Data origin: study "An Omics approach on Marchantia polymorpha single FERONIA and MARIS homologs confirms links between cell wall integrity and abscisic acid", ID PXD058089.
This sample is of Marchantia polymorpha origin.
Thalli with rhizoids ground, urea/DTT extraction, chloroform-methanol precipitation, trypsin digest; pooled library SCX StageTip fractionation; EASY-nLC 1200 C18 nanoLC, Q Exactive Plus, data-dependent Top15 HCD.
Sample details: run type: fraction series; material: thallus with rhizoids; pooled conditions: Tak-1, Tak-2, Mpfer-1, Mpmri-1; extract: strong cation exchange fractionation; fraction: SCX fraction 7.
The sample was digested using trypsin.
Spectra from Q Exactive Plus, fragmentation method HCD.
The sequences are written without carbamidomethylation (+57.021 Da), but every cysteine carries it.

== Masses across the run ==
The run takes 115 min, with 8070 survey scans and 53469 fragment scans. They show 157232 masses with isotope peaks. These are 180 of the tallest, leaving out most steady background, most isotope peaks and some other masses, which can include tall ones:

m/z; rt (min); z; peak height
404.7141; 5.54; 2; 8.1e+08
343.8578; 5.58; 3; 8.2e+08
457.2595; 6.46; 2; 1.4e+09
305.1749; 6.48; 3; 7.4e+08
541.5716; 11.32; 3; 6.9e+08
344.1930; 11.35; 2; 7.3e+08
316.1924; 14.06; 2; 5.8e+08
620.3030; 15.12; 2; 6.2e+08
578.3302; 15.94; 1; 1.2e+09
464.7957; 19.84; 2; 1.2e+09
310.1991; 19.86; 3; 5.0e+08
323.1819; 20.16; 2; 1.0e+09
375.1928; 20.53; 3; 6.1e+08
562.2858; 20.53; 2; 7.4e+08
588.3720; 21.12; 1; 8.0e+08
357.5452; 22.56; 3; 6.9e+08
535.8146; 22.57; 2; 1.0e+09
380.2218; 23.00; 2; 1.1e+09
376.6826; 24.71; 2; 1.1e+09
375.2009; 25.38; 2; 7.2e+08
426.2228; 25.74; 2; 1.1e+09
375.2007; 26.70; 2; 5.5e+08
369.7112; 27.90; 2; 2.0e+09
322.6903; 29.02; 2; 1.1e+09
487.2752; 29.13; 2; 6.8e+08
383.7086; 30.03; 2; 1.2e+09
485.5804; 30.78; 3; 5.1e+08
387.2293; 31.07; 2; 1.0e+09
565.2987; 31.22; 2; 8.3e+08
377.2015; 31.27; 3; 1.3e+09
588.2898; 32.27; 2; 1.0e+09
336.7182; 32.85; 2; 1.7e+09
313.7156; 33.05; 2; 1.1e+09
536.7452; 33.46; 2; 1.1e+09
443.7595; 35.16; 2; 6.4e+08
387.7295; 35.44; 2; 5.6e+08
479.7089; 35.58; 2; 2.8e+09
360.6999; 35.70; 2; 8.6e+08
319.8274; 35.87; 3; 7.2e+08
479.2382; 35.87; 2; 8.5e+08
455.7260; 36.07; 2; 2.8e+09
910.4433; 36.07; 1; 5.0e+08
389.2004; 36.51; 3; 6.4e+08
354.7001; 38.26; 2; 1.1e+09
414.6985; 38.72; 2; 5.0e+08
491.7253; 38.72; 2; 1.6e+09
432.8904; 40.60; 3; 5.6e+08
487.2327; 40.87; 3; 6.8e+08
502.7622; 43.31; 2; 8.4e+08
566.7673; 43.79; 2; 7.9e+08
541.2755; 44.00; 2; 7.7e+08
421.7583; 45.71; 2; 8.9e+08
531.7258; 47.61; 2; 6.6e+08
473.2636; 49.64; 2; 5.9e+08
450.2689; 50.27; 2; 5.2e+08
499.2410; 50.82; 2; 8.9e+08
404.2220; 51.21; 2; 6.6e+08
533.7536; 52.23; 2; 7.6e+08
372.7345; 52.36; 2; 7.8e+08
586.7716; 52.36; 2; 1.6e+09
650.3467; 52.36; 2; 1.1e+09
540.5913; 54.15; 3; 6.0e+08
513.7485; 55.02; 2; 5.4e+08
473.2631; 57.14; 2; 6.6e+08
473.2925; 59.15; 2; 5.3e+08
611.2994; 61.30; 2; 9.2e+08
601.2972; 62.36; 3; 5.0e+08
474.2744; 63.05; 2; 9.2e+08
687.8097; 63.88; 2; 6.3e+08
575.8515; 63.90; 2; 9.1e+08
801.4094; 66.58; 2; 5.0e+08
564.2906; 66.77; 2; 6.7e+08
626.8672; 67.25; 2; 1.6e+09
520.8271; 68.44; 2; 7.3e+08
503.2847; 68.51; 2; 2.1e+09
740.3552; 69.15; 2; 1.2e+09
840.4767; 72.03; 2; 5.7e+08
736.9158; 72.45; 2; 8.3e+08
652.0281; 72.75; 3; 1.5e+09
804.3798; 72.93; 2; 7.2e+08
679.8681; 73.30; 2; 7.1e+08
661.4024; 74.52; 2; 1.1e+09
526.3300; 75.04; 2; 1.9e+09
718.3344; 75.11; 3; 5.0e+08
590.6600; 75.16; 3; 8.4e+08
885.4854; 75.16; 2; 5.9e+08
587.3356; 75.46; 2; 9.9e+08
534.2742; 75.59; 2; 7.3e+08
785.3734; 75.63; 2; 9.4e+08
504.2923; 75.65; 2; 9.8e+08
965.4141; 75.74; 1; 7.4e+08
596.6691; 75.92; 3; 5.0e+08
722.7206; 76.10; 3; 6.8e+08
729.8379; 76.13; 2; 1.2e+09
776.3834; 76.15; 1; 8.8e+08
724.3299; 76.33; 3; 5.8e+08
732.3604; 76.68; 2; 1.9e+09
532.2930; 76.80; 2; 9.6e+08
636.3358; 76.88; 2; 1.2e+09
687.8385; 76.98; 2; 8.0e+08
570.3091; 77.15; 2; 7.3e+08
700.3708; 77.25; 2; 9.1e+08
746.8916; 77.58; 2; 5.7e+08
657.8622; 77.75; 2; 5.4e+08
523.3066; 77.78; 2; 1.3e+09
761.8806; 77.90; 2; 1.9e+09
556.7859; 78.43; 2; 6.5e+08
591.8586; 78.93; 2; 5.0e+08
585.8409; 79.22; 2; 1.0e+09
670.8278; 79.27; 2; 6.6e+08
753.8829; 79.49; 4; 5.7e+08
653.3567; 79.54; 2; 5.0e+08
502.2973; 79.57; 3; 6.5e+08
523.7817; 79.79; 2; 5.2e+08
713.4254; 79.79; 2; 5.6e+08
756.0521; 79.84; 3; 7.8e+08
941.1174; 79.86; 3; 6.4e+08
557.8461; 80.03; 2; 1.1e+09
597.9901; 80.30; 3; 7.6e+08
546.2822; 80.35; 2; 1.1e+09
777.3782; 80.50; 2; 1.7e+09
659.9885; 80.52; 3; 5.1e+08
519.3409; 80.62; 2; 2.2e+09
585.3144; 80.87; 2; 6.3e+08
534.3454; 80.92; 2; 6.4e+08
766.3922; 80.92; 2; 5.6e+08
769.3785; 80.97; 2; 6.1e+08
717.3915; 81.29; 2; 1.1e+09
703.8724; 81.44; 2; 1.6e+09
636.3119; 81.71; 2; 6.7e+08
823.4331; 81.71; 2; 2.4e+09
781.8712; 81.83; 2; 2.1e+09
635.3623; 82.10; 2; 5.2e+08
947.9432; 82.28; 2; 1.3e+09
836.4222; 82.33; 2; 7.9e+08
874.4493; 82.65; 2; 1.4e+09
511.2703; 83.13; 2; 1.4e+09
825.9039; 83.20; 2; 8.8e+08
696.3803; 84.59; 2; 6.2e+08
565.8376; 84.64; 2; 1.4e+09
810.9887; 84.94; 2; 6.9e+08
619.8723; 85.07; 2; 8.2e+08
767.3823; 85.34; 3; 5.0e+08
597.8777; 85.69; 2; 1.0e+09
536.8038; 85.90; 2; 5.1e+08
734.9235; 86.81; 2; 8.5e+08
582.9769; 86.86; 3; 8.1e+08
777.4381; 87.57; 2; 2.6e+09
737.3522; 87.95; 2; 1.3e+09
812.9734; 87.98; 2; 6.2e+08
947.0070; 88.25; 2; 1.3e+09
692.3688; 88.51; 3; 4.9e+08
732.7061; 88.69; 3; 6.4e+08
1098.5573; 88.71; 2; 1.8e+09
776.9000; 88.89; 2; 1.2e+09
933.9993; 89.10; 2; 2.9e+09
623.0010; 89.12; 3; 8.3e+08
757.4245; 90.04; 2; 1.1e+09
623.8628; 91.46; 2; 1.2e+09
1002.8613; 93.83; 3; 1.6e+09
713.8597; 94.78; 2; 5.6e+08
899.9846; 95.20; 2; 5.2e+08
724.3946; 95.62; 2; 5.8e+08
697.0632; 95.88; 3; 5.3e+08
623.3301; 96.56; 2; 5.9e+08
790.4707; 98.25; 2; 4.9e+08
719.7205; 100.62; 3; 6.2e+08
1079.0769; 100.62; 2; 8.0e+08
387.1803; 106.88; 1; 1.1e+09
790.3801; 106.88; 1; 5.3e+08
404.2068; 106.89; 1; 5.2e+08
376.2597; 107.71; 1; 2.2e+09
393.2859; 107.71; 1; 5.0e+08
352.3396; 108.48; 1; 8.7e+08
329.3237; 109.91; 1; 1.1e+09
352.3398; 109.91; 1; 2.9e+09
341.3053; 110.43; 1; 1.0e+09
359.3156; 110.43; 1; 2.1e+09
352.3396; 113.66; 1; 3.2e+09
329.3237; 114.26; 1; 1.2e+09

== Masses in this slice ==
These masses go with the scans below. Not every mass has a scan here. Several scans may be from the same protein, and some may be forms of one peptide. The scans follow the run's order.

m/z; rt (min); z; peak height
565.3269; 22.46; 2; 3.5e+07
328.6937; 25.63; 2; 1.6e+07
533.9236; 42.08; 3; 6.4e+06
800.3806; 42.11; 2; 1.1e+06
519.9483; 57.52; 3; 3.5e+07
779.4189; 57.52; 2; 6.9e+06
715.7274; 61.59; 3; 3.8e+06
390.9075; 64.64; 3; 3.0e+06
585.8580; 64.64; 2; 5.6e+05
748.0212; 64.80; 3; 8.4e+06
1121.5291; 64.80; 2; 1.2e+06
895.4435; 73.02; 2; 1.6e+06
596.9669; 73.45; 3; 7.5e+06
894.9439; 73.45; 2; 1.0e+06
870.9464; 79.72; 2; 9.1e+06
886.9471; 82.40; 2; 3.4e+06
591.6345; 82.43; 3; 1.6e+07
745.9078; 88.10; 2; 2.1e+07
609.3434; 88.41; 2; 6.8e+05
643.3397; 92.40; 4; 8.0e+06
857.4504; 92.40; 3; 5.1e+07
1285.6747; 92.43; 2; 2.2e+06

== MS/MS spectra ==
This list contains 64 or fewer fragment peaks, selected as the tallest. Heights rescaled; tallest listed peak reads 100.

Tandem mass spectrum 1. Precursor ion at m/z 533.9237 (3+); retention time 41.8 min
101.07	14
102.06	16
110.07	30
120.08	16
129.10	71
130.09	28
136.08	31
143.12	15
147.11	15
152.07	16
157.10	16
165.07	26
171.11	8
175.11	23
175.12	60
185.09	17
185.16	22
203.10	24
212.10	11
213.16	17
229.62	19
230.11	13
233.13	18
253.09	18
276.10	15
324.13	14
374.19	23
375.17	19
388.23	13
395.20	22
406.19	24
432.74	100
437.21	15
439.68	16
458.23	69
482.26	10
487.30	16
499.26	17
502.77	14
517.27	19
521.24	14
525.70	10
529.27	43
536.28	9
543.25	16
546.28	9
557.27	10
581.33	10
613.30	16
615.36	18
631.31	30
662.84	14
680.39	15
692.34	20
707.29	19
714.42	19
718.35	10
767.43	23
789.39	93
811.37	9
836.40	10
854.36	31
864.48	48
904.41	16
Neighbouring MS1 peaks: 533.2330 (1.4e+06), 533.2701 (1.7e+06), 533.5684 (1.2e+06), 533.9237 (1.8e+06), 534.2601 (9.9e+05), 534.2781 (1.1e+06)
Matched peaks: 175.12 = y1 +R | 458.23 = y4 +PAD | 229.62 = y4++ | 529.27 = y5 +A | 692.34 = y6 +Y | 789.39 = y7 +P | 395.20 = y7++ | 904.41 = y8 +D | 521.24 = y9++ +H | 613.30 = y11++ +IA | 662.84 = y12++ +V | 276.10 = b2 +M(+15.99)Q | 375.17 = b3 +V | 811.37 = b7 | 406.19 = b7++ | 718.35 = y13-NH3++ | 212.10 = b2-CH4SO | 324.13 = int. AHD | 437.21 = int. IAHD | 101.07 = imm. Q | 110.07 = imm. H | 136.08 = imm. Y
Likeliest peptide: M(+15.99)QVIAHDPYAPADR
Match probability: 99%
Other possibilities: none found
Protein: D-3-phosphoglycerate dehydrogenase (AXG93_1333s1150, A0A176WQX5)

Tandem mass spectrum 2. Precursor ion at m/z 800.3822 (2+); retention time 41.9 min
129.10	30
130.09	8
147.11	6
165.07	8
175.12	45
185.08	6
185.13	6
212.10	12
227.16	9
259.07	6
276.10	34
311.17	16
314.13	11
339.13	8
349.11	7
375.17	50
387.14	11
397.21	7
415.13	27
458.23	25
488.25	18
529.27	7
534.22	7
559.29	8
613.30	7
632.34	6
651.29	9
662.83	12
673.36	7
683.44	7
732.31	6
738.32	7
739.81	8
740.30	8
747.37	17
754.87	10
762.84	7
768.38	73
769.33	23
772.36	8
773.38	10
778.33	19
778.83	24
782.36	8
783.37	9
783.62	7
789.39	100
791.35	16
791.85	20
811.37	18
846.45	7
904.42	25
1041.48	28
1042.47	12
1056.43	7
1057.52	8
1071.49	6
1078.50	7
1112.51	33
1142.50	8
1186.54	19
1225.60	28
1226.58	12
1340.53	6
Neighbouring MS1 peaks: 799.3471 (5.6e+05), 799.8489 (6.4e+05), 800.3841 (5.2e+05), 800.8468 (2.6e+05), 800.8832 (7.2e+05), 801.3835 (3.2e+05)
Same neutral mass as scan 1, at another charge and at about the same time. Shared peaks include that scan's b7, y1, y4, y5, y7, y8, y11++ and y12++.
Matched peaks: 175.12 = y1 +R | 458.23 = y4 +PAD | 529.27 = y5 +A | 789.39 = y7 +PY | 904.42 = y8 +D | 1041.48 = y9 +H | 1112.51 = y10 +A | 1225.60 = y11 +I | 613.30 = y11++ | 662.83 = y12++ +V | 276.10 = b2 +M(+15.99)Q | 375.17 = b3 +V | 488.25 = b4 +I | 559.29 = b5 +A | 811.37 = b7 +HD | 1071.49 = b9 +PY | 772.36 = y7-NH3 | 212.10 = b2-CH4SO | 259.07 = b2-NH3 | 311.17 = b3-CH4SO | 768.38 = prec-CH4SO++ | 185.13 = int. IA
Likeliest peptide: M(+15.99)QVIAHDPYAPADR
Match probability: 99%
Other possibilities: none found
Protein: D-3-phosphoglycerate dehydrogenase (AXG93_1333s1150, A0A176WQX5)

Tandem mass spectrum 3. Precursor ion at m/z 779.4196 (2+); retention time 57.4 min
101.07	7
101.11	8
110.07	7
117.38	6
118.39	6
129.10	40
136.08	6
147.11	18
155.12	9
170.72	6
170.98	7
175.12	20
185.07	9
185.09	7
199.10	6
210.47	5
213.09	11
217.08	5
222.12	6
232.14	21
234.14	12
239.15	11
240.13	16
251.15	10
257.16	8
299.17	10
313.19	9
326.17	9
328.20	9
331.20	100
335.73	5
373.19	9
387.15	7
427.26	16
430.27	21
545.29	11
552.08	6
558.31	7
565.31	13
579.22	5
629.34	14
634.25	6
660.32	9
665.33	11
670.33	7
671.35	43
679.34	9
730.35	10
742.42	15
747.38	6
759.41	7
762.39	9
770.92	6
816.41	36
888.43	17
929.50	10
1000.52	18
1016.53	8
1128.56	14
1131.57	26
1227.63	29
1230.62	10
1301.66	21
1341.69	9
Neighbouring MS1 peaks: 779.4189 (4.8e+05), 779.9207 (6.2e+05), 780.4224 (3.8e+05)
Matched peaks: 147.11 = y1 +K | 234.14 = y2 +S | 331.20 = y3 +P | 430.27 = y4 +V | 545.29 = y5 +D | 660.32 = y6 +D | 816.41 = y8 +GV | 929.50 = y9 +I | 1000.52 = y10 +A | 1131.57 = y11 +M | 1301.66 = y13 +AV | 257.16 = b2 +KQ | 328.20 = b3 +A | 427.26 = b4 +V | 558.31 = b5 +M | 629.34 = b6 +A | 742.42 = b7 +I | 1128.56 = b11 | 1227.63 = b12 +V | 129.10 = y1-H2O | 313.19 = y3-H2O | 239.15 = b2-H2O | 240.13 = b2-NH3 | 101.11 = a1 | 185.09 = int. PS | 299.17 = int. QAV | 373.19 = int. AVMA | 387.15 = int. GVDD | 101.07 = imm. Q
Likeliest peptide: KQAVMAIGVDDVPSK
Match probability: 99%
Other possibilities: none found
Protein: D-3-phosphoglycerate dehydrogenase (AXG93_1333s1150, A0A176WQX5)

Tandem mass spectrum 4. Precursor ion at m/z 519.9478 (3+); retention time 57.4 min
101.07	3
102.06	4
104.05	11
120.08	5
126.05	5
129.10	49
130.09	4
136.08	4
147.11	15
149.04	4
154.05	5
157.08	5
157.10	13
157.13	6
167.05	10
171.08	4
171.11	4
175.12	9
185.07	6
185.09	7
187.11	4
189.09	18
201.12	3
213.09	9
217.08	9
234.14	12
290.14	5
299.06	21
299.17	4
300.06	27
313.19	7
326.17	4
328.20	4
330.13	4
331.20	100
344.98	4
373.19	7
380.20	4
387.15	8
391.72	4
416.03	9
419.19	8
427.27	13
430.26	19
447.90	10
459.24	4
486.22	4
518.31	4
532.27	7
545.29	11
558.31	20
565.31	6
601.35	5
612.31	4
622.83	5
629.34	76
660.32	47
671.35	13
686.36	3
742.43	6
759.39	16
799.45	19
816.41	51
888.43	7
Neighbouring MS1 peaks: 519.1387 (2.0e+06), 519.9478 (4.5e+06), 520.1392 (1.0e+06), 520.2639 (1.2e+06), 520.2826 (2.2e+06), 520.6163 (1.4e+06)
Same neutral mass as scan 3, in a different charge state and at about the same time. The peaks in common include that scan's b7, y1, y2, y3, y4, y5, y6 and y8.
Matched peaks: 147.11 = y1 +K | 234.14 = y2 +S | 331.20 = y3 +P | 430.26 = y4 +V | 545.29 = y5 +D | 660.32 = y6 +D | 759.39 = y7 +V | 380.20 = y7++ | 816.41 = y8 +G | 328.20 = b3 +KQA | 427.27 = b4 +V | 558.31 = b5 +M | 629.34 = b6 +A | 742.43 = b7 +I | 799.45 = b8 +G | 129.10 = y1-H2O | 130.09 = y1-NH3 | 313.19 = y3-H2O | 157.10 = y3-H2O++ | 120.08 = b2-H2O++ | 612.31 = b6-NH3 | 601.35 = a6 | 171.11 = int. AV | 185.09 = int. PS | 299.17 = int. QAV | 330.13 = int. VDD | 373.19 = int. AVMA | 387.15 = int. GVDD | 101.07 = imm. Q | 104.05 = imm. M
Likeliest peptide: KQAVMAIGVDDVPSK
Match probability: 99%
Other possibilities: none found
Protein: D-3-phosphoglycerate dehydrogenase (AXG93_1333s1150, A0A176WQX5)

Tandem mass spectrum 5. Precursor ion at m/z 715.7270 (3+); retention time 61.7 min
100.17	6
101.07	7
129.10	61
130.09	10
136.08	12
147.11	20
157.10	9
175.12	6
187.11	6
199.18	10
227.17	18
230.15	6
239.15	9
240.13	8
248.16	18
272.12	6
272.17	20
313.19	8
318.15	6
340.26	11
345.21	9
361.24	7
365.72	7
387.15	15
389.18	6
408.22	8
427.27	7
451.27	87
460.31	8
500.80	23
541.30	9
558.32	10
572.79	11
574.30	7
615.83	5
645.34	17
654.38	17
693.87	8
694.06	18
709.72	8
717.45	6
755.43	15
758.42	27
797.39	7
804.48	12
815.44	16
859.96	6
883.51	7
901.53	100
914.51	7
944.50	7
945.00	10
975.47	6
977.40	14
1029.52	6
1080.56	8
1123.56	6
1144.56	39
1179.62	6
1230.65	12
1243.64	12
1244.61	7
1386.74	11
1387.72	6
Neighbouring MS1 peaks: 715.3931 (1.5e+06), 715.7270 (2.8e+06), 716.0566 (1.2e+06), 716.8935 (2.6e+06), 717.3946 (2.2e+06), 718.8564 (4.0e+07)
Matched peaks: 147.11 = y1 +K | 248.16 = y2 +T | 361.24 = y3 +L | 460.31 = y4 +V | 717.45 = y6 +KE | 804.48 = y7 +S | 901.53 = y8 +P | 451.27 = y8++ | 500.80 = y9++ +V | 558.32 = y10++ +D | 1230.65 = y11 +D | 615.83 = y11++ | 1386.74 = y13 +GV | 693.87 = y13++ | 944.50 = y18++ | 427.27 = b4 | 574.30 = b5 +M(+15.99) | 645.34 = b6 +A | 758.42 = b7 +I | 815.44 = b8 +G | 408.22 = b8++ | 914.51 = b9 +V | 1144.56 = b11 +DD | 572.79 = b11++ | 129.10 = y1-H2O | 130.09 = y1-NH3 | 230.15 = y2-H2O | 883.51 = y8-H2O | 239.15 = b2-H2O | 240.13 = b2-NH3 | 1080.56 = b11-CH4SO | 694.06 = prec-CH4SO+++ | 709.72 = prec-NH3+++ | 157.10 = int. GV | 272.12 = int. GVD | 313.19 = int. PSK | 318.15 = int. AVM(+15.99) | 387.15 = int. GVDD | 389.18 = int. AVM(+15.99)A | 541.30 = int. PSKEV | 654.38 = int. PSKEVL | 101.07 = imm. Q | 945.00 = y18++ iso1
Likeliest peptide: KQAVM(+15.99)AIGVDDVPSKEVLTK via the M+1 peak
Match probability: 99%
Other possibilities: none found
Protein: D-3-phosphoglycerate dehydrogenase (AXG93_1333s1150, A0A176WQX5)

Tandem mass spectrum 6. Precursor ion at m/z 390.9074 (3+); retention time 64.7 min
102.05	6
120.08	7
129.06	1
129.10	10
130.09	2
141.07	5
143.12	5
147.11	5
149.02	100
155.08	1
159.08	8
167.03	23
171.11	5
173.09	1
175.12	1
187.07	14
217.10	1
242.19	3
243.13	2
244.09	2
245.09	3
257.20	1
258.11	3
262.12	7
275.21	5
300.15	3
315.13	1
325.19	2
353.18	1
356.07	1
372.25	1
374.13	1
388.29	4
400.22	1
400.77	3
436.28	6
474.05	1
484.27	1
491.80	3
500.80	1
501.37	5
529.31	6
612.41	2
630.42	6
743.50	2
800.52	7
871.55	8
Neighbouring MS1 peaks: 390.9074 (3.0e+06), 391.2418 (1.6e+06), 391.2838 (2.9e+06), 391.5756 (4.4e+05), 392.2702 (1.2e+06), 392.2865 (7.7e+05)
Matched peaks: 147.11 = y1 +K | 275.21 = y2 +K | 388.29 = y3 +L | 501.37 = y4 +L | 630.42 = y5 +E | 743.50 = y6 +L | 372.25 = y6++ | 800.52 = y7 +G | 400.77 = y7++ | 871.55 = y8 +A | 436.28 = y8++ | 500.80 = y9++ +E | 529.31 = y10++ +G | 171.11 = b2 +LG | 300.15 = b3 +E | 129.10 = y1-H2O | 130.09 = y1-NH3 | 257.20 = y2-H2O | 612.41 = y5-H2O | 491.80 = y9-H2O++ | 353.18 = b4-H2O | 143.12 = a2 | 258.11 = int. GEA | 315.13 = int. GEAG | 102.05 = imm. E
Likeliest peptide: LGEAGLELLKK
Match probability: 99%
Other possibilities: none found
Protein: D-3-phosphoglycerate dehydrogenase (AXG93_1333s1150, A0A176WQX5)

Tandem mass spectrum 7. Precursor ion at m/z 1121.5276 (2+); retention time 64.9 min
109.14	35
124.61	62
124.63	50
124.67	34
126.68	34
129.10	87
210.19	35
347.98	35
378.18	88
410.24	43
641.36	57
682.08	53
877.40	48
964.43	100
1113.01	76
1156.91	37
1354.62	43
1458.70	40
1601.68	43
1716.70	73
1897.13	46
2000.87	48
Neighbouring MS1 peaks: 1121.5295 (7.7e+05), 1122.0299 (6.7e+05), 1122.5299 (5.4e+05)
Matched peaks: 378.18 = y3 +CAK | 877.40 = y7 | 964.43 = y8 +S | 1354.62 = y11 +YNL | 1601.68 = y13 +CS | 1716.70 = y14 +D | 2000.87 = y17 +ANV | 641.36 = b6 | 129.10 = y1-H2O | 410.24 = b4-NH3 | 1113.01 = prec-NH3++
Likeliest peptide: KIANVDCSYNLSQEELCAK
Match probability: 90%
Other possibilities: none found
Protein: D-3-phosphoglycerate dehydrogenase (AXG93_1333s1150, A0A176WQX5)

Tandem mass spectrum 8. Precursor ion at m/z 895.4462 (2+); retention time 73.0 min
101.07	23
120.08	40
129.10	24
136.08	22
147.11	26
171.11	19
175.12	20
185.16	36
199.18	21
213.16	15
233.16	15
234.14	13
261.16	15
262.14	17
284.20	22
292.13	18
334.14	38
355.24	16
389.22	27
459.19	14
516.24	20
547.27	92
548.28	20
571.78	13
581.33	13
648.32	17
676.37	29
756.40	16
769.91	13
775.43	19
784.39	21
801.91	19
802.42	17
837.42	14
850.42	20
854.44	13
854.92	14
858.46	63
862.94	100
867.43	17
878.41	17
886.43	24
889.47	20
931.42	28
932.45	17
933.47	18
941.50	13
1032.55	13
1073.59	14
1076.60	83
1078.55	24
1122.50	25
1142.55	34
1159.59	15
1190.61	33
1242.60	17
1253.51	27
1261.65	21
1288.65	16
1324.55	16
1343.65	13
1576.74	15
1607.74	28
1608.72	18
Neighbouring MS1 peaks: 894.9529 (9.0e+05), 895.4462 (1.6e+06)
Matched peaks: 147.11 = y1 +K | 262.14 = y2 +D | 547.27 = y5 +PST | 648.32 = y6 +T | 858.46 = y8 +PL | 1142.55 = y10 +HM(+15.99) | 571.78 = y10++ | 801.91 = y14++ | 334.14 = b3 +ADF | 784.39 = b7 | 931.42 = b8 +M(+15.99) | 1242.60 = b11 +PLT | 129.10 = y1-H2O | 1078.55 = y10-CH4SO | 769.91 = y14-CH4SO++ | 850.42 = y15-H2O++ | 516.24 = b5-H2O | 867.43 = b8-CH4SO | 756.40 = a7 | 862.94 = prec-CH4SO++ | 886.43 = prec-NH3++ | 120.08 = imm. F
Likeliest peptide: ADFISLHM(+15.99)PLTPSTDK via the M+1 peak
Match probability: 99%
Other possibilities: none found
Protein: D-3-phosphoglycerate dehydrogenase (AXG93_1333s1150, A0A176WQX5)

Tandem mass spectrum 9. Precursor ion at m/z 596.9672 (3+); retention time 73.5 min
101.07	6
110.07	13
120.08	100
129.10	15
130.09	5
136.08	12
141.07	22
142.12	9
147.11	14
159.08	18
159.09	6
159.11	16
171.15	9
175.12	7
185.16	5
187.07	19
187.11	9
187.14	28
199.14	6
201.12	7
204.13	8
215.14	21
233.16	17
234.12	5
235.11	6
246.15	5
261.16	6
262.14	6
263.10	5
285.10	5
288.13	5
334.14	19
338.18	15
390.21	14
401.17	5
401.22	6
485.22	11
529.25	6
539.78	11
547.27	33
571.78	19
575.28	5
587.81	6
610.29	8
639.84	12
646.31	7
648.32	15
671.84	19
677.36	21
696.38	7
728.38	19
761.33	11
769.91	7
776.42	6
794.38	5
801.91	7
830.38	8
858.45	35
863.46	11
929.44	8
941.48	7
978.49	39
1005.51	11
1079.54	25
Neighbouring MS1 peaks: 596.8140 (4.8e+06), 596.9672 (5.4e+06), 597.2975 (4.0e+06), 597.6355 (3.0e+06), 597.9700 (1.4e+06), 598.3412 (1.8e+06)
Matched peaks: 147.11 = y1 +K | 262.14 = y2 +D | 547.27 = y5 +PST | 648.32 = y6 +T | 858.45 = y8 +PL | 571.78 = y10++ +HM(+15.99) | 671.84 = y12++ +SL | 728.38 = y13++ +I | 801.91 = y14++ +F | 187.07 = b2 +AD | 334.14 = b3 +F | 129.10 = y1-H2O | 130.09 = y1-NH3 | 539.78 = y10-CH4SO++ | 639.84 = y12-CH4SO++ | 696.38 = y13-CH4SO++ | 769.91 = y14-CH4SO++ | 159.08 = a2 | 187.14 = int. LT-CO | 201.12 = int. IS | 215.14 = int. LT | 233.16 = int. FI-CO | 235.11 = int. DF-CO | 261.16 = int. FI | 263.10 = int. DF | 285.10 = int. HM(+15.99) | 338.18 = int. SLH | 401.17 = int. PSTD | 485.22 = int. SLHM(+15.99) | 110.07 = imm. H | 120.08 = imm. F
Likeliest peptide: ADFISLHM(+15.99)PLTPSTDK
Match probability: 99%
Other possibilities: none found
Protein: D-3-phosphoglycerate dehydrogenase (AXG93_1333s1150, A0A176WQX5)

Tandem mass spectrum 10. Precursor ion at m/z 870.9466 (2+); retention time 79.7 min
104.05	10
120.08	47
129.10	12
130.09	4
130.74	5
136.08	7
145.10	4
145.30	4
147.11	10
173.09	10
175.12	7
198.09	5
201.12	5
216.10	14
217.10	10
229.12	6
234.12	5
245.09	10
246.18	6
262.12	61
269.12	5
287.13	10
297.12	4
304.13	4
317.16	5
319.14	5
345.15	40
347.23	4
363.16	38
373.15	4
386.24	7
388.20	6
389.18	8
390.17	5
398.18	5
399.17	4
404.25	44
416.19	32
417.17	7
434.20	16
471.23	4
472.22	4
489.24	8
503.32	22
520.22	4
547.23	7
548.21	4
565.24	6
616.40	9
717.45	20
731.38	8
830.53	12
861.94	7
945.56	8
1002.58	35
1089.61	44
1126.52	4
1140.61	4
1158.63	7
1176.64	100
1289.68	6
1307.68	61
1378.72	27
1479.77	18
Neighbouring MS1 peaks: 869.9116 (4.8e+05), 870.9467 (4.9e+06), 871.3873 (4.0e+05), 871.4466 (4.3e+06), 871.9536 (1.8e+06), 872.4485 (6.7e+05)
Matched peaks: 147.11 = y1 +K | 246.18 = y2 +V | 347.23 = y3 +T | 404.25 = y4 +G | 503.32 = y5 +V | 616.40 = y6 +L | 717.45 = y7 +T | 830.53 = y8 +I | 945.56 = y9 +D | 1002.58 = y10 +G | 1089.61 = y11 +S | 1176.64 = y12 +S | 1307.68 = y13 +M | 1378.72 = y14 +A | 1479.77 = y15 +T | 262.12 = b2 +FN | 363.16 = b3 +T | 434.20 = b4 +A | 565.24 = b5 +M | 129.10 = y1-H2O | 130.09 = y1-NH3 | 386.24 = y4-H2O | 1158.63 = y12-H2O | 1289.68 = y13-H2O | 731.38 = y15-H2O++ | 245.09 = b2-NH3 | 345.15 = b3-H2O | 416.19 = b4-H2O | 417.17 = b4-NH3 | 547.23 = b5-H2O | 548.21 = b5-NH3 | 234.12 = a2 | 861.94 = prec-H2O++ | 145.10 = int. TA-CO | 173.09 = int. TA | 198.09 = int. NT-H2O | 201.12 = int. TV | 216.10 = int. NT | 229.12 = int. DI | 269.12 = int. NTA-H2O | 287.13 = int. NTA | 304.13 = int. TAM | 104.05 = imm. M | 120.08 = imm. F
Likeliest peptide: FNTAMSSGDITLVGTVK
Match probability: 99%
Other possibilities: none found
Protein: D-3-phosphoglycerate dehydrogenase (AXG93_1333s1150, A0A176WQX5)

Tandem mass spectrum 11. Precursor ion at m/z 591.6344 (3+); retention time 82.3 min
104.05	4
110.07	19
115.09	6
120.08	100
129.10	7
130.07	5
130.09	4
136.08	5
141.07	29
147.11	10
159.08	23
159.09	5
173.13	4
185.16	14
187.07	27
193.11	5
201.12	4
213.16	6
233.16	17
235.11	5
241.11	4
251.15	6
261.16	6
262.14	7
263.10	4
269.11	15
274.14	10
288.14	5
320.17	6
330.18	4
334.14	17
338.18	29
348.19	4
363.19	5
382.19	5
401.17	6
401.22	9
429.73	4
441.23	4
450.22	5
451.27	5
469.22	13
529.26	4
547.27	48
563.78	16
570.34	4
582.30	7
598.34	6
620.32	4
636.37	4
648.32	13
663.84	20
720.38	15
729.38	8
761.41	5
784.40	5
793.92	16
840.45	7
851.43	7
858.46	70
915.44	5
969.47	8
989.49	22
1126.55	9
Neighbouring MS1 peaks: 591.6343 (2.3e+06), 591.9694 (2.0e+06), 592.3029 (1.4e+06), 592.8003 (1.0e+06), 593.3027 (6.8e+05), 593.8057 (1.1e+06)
Compared with scan 9, the neutral mass is about 16.00 Da lighter. Shared peaks include scan 9's b2, b3, y1, y2, y5, y6 and y8. Shifted by that mass, divided by the ion's charge: that scan's y10++ to 563.78, y12++ to 663.84, y13++ to 720.38, y14++ to 793.92.
Matched peaks: 147.11 = y1 +K | 262.14 = y2 +D | 363.19 = y3 +T | 450.22 = y4 +S | 547.27 = y5 +P | 274.14 = y5++ | 648.32 = y6 +T | 761.41 = y7 +L | 858.46 = y8 +P | 429.73 = y8++ | 989.49 = y9 +M | 1126.55 = y10 +H | 563.78 = y10++ | 620.32 = y11++ +L | 663.84 = y12++ +S | 720.38 = y13++ +I | 793.92 = y14++ +F | 851.43 = y15++ +D | 187.07 = b2 +AD | 334.14 = b3 +F | 784.40 = b7 | 915.44 = b8 +M | 129.10 = y1-H2O | 130.09 = y1-NH3 | 529.26 = y5-H2O | 840.45 = y8-H2O | 159.08 = a2 | 173.13 = int. IS-CO | 201.12 = int. IS | 233.16 = int. FI-CO | 235.11 = int. DF-CO | 241.11 = int. HM-CO | 251.15 = int. LH | 261.16 = int. FI | 263.10 = int. DF | 269.11 = int. HM | 320.17 = int. SLH-H2O | 330.18 = int. FIS-H2O | 338.18 = int. SLH | 348.19 = int. FIS | 382.19 = int. LHM | 401.17 = int. PSTD | 451.27 = int. ISLH | 469.22 = int. SLHM | 104.05 = imm. M | 110.07 = imm. H | 120.08 = imm. F
Likeliest peptide: ADFISLHMPLTPSTDK
Match probability: 99%
Other possibilities: none found
Protein: D-3-phosphoglycerate dehydrogenase (AXG93_1333s1150, A0A176WQX5)

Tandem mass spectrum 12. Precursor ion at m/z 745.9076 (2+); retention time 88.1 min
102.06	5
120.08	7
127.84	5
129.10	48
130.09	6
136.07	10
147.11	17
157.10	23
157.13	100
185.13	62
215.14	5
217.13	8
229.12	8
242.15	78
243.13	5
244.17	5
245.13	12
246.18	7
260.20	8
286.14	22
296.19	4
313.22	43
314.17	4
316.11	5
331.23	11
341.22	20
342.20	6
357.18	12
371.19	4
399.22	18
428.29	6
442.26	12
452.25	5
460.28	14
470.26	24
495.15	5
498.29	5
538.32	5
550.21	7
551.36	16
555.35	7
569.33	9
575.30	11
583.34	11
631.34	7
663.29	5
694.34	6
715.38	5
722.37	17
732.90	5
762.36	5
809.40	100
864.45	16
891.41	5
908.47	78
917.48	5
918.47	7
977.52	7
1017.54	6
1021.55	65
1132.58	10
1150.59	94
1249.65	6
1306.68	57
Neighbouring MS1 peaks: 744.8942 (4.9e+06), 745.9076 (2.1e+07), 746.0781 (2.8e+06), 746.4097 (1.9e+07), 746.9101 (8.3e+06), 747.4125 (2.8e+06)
Matched peaks: 147.11 = y1 +K | 260.20 = y2 +L | 331.23 = y3 +A | 460.28 = y4 +E | 575.30 = y5 +D | 722.37 = y6 +F | 809.40 = y7 +S | 908.47 = y8 +V | 1021.55 = y9 +L | 1150.59 = y10 +E | 1306.68 = y12 +GV | 185.13 = b2 +AI | 242.15 = b3 +G | 341.22 = b4 +V | 470.26 = b5 +E | 583.34 = b6 +L | 129.10 = y1-H2O | 130.09 = y1-NH3 | 313.22 = y3-H2O | 442.26 = y4-H2O | 1132.58 = y10-H2O | 452.25 = b5-H2O | 157.13 = a2 | 555.35 = a6 | 157.10 = int. GV | 215.14 = int. EL-CO | 229.12 = int. VE | 243.13 = int. EL | 286.14 = int. GVE | 314.17 = int. EAL | 316.11 = int. DEA | 342.20 = int. VEL | 399.22 = int. IGVE | 102.06 = imm. E | 120.08 = imm. F
Likeliest peptide: AIGVELVSFDEALK
Match probability: 99%
Other possibilities: none found
Protein: D-3-phosphoglycerate dehydrogenase (AXG93_1333s1150, A0A176WQX5)

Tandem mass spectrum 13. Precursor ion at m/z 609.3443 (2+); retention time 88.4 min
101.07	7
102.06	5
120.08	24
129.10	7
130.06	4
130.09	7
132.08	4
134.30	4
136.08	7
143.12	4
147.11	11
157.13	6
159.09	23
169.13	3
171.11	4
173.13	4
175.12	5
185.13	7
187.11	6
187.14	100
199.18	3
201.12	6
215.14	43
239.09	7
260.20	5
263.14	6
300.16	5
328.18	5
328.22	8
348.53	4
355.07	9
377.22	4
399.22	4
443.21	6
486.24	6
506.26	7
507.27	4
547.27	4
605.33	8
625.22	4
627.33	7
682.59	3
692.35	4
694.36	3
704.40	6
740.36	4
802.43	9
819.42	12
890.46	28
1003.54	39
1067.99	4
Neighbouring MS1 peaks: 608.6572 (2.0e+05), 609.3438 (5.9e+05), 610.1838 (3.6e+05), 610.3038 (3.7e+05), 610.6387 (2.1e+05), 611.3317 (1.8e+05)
Matched peaks: 147.11 = y1 +K | 377.22 = y3 +VM | 506.26 = y4 +E | 605.33 = y5 +V | 704.40 = y6 +V | 819.42 = y7 +D | 890.46 = y8 +A | 1003.54 = y9 +L | 215.14 = b2 +TI | 328.22 = b3 +L | 129.10 = y1-H2O | 130.09 = y1-NH3 | 187.14 = a2 | 157.13 = int. LA-CO | 185.13 = int. LA | 300.16 = int. LAD | 328.18 = int. VVE | 399.22 = int. LADV | 443.21 = int. DVVE | 102.06 = imm. E
Likeliest peptide: TILADVVEVMK
Match probability: 99%
Other possibilities: none found
Protein: RNA helicase (AXG93_4735s1010, A0A176WQ92)

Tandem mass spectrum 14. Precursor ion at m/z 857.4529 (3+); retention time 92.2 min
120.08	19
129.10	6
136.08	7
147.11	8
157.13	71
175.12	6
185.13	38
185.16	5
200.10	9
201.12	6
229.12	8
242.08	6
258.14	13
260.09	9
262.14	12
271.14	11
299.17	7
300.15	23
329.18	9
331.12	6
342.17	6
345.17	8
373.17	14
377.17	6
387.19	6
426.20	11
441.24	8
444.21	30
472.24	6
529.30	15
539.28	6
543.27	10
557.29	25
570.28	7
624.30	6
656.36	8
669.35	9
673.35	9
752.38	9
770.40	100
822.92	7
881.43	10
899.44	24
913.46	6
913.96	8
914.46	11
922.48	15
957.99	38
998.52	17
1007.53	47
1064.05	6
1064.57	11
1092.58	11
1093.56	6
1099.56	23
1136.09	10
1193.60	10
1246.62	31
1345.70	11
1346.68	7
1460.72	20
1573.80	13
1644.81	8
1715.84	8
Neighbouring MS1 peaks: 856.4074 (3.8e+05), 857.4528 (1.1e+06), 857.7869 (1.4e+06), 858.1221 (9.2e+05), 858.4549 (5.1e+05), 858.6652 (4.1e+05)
Matched peaks: 147.11 = y1 +K | 262.14 = y2 +D | 377.17 = y3 +D | 673.35 = y6 +PAK | 770.40 = y7 +P | 899.44 = y8 +E | 1099.56 = y10 +TV | 1246.62 = y11 +F | 1345.70 = y12 +V | 1460.72 = y13 +D | 1573.80 = y14 +L | 822.92 = y15++ +A | 922.48 = y17++ +QA | 957.99 = y18++ +A | 1007.53 = y19++ +V | 1092.58 = y21++ +GI | 1136.09 = y22++ +S | 1193.60 = y23++ +D | 185.13 = b2 +AL | 300.15 = b3 +D | 387.19 = b4 +S | 444.21 = b5 +G | 557.29 = b6 +I | 656.36 = b7 +V | 129.10 = y1-H2O | 881.43 = y8-H2O | 913.96 = y17-NH3++ | 426.20 = b5-H2O | 539.28 = b6-H2O | 157.13 = a2 | 529.30 = a6 | 200.10 = int. AQ | 201.12 = int. TV | 229.12 = int. LD | 242.08 = int. DSG-H2O | 258.14 = int. SGI | 260.09 = int. DSG | 271.14 = int. AQA | 299.17 = int. VAQ | 342.17 = int. AQAA | 373.17 = int. LDSG | 120.08 = imm. F | 914.46 = y17-NH3++ iso1
Likeliest peptide: ALDSGIVAQAALDVFTVEPPAKDDK
Match probability: 99%
Other possibilities: none found
Protein: D-3-phosphoglycerate dehydrogenase (AXG93_1333s1150, A0A176WQX5)

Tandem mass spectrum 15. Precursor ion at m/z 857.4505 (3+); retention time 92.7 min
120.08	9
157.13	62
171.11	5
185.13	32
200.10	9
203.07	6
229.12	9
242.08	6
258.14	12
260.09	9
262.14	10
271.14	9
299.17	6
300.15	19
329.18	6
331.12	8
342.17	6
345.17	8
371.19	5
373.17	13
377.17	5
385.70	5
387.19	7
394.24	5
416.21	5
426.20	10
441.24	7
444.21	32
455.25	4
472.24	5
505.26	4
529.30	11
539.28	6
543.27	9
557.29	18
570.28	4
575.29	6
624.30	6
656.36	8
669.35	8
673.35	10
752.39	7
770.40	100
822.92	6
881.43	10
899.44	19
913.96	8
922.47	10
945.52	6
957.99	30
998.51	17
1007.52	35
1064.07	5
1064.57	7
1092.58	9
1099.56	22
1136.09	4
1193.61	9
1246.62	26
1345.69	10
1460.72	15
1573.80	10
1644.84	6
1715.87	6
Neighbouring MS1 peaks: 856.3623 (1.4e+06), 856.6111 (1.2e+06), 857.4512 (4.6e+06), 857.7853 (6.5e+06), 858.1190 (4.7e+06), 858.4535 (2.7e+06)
The same precursor as scan 14. The peaks in common include scan 14's y14, y15++, y17++, y18++, y19++, y21++, y22++ and y23++.
Matched peaks: 262.14 = y2 +DK | 377.17 = y3 +D | 505.26 = y4 +K | 673.35 = y6 +PA | 770.40 = y7 +P | 385.70 = y7++ | 899.44 = y8 +E | 998.51 = y9 +V | 1099.56 = y10 +T | 1246.62 = y11 +F | 1345.69 = y12 +V | 1460.72 = y13 +D | 1573.80 = y14 +L | 1644.84 = y15 +A | 822.92 = y15++ | 1715.87 = y16 +A | 922.47 = y17++ +Q | 957.99 = y18++ +A | 1007.52 = y19++ +V | 1064.07 = y20++ +I | 1092.58 = y21++ +G | 1136.09 = y22++ +S | 1193.61 = y23++ +D | 185.13 = b2 +AL | 300.15 = b3 +D | 387.19 = b4 +S | 444.21 = b5 +G | 557.29 = b6 +I | 656.36 = b7 +V | 752.39 = y7-H2O | 881.43 = y8-H2O | 913.96 = y17-NH3++ | 426.20 = b5-H2O | 539.28 = b6-H2O | 157.13 = a2 | 416.21 = a5 | 529.30 = a6 | 171.11 = int. GI | 200.10 = int. AQ | 203.07 = int. DS | 229.12 = int. LD | 242.08 = int. DSG-H2O | 258.14 = int. SGI | 260.09 = int. DSG | 271.14 = int. AQA | 299.17 = int. VAQ | 342.17 = int. AQAA | 371.19 = int. AALD | 373.17 = int. LDSG | 394.24 = int. PPAK | 624.30 = int. PPAKDD | 120.08 = imm. F | 1064.57 = y20++ iso1
Likeliest peptide: ALDSGIVAQAALDVFTVEPPAKDDK
Match probability: 99%
Other possibilities: none found
Protein: D-3-phosphoglycerate dehydrogenase (AXG93_1333s1150, A0A176WQX5)

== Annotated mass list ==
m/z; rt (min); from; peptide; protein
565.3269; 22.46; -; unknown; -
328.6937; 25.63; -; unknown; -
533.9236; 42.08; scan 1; M(+15.99)QVIAHDPYAPADR; D-3-phosphoglycerate dehydrogenase (A0A176WQX5)
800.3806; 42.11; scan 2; M(+15.99)QVIAHDPYAPADR; D-3-phosphoglycerate dehydrogenase (A0A176WQX5)
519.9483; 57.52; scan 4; KQAVMAIGVDDVPSK; D-3-phosphoglycerate dehydrogenase (A0A176WQX5)
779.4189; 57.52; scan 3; KQAVMAIGVDDVPSK; D-3-phosphoglycerate dehydrogenase (A0A176WQX5)
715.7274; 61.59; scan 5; KQAVM(+15.99)AIGVDDVPSKEVLTK via the M+1 peak; D-3-phosphoglycerate dehydrogenase (A0A176WQX5)
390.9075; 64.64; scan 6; LGEAGLELLKK; D-3-phosphoglycerate dehydrogenase (A0A176WQX5)
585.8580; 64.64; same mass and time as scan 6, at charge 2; LGEAGLELLKK; D-3-phosphoglycerate dehydrogenase (A0A176WQX5)
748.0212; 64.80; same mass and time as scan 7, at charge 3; KIANVDCSYNLSQEELCAK; D-3-phosphoglycerate dehydrogenase (A0A176WQX5)
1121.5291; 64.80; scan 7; KIANVDCSYNLSQEELCAK; D-3-phosphoglycerate dehydrogenase (A0A176WQX5)
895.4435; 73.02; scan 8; ADFISLHM(+15.99)PLTPSTDK via the M+1 peak; D-3-phosphoglycerate dehydrogenase (A0A176WQX5)
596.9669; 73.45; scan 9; ADFISLHM(+15.99)PLTPSTDK; D-3-phosphoglycerate dehydrogenase (A0A176WQX5)
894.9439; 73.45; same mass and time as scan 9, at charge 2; ADFISLHM(+15.99)PLTPSTDK; D-3-phosphoglycerate dehydrogenase (A0A176WQX5)
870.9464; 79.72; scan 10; FNTAMSSGDITLVGTVK; D-3-phosphoglycerate dehydrogenase (A0A176WQX5)
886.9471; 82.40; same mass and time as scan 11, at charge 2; ADFISLHMPLTPSTDK; D-3-phosphoglycerate dehydrogenase (A0A176WQX5)
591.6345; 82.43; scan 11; ADFISLHMPLTPSTDK; D-3-phosphoglycerate dehydrogenase (A0A176WQX5)
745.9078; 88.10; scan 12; AIGVELVSFDEALK; D-3-phosphoglycerate dehydrogenase (A0A176WQX5)
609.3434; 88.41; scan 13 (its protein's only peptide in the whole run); TILADVVEVMK; RNA helicase (A0A176WQ92) (rests on one peptide)
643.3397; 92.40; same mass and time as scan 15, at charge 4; ALDSGIVAQAALDVFTVEPPAKDDK; D-3-phosphoglycerate dehydrogenase (A0A176WQX5)
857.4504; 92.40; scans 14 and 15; ALDSGIVAQAALDVFTVEPPAKDDK; D-3-phosphoglycerate dehydrogenase (A0A176WQX5)
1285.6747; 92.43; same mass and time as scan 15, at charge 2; ALDSGIVAQAALDVFTVEPPAKDDK; D-3-phosphoglycerate dehydrogenase (A0A176WQX5)

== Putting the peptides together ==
- Scans 1, 2, 3, 4, 5, 6, 7, 8, 9, 10, 11, 12, 14 and 15: 9 peptides of D-3-phosphoglycerate dehydrogenase (AXG93_1333s1150, A0A176WQX5). These scans cover residues 98-126, 252-265, 268-281, 283-298, 331-355, 520-536 and 596-615 of its 630 residues.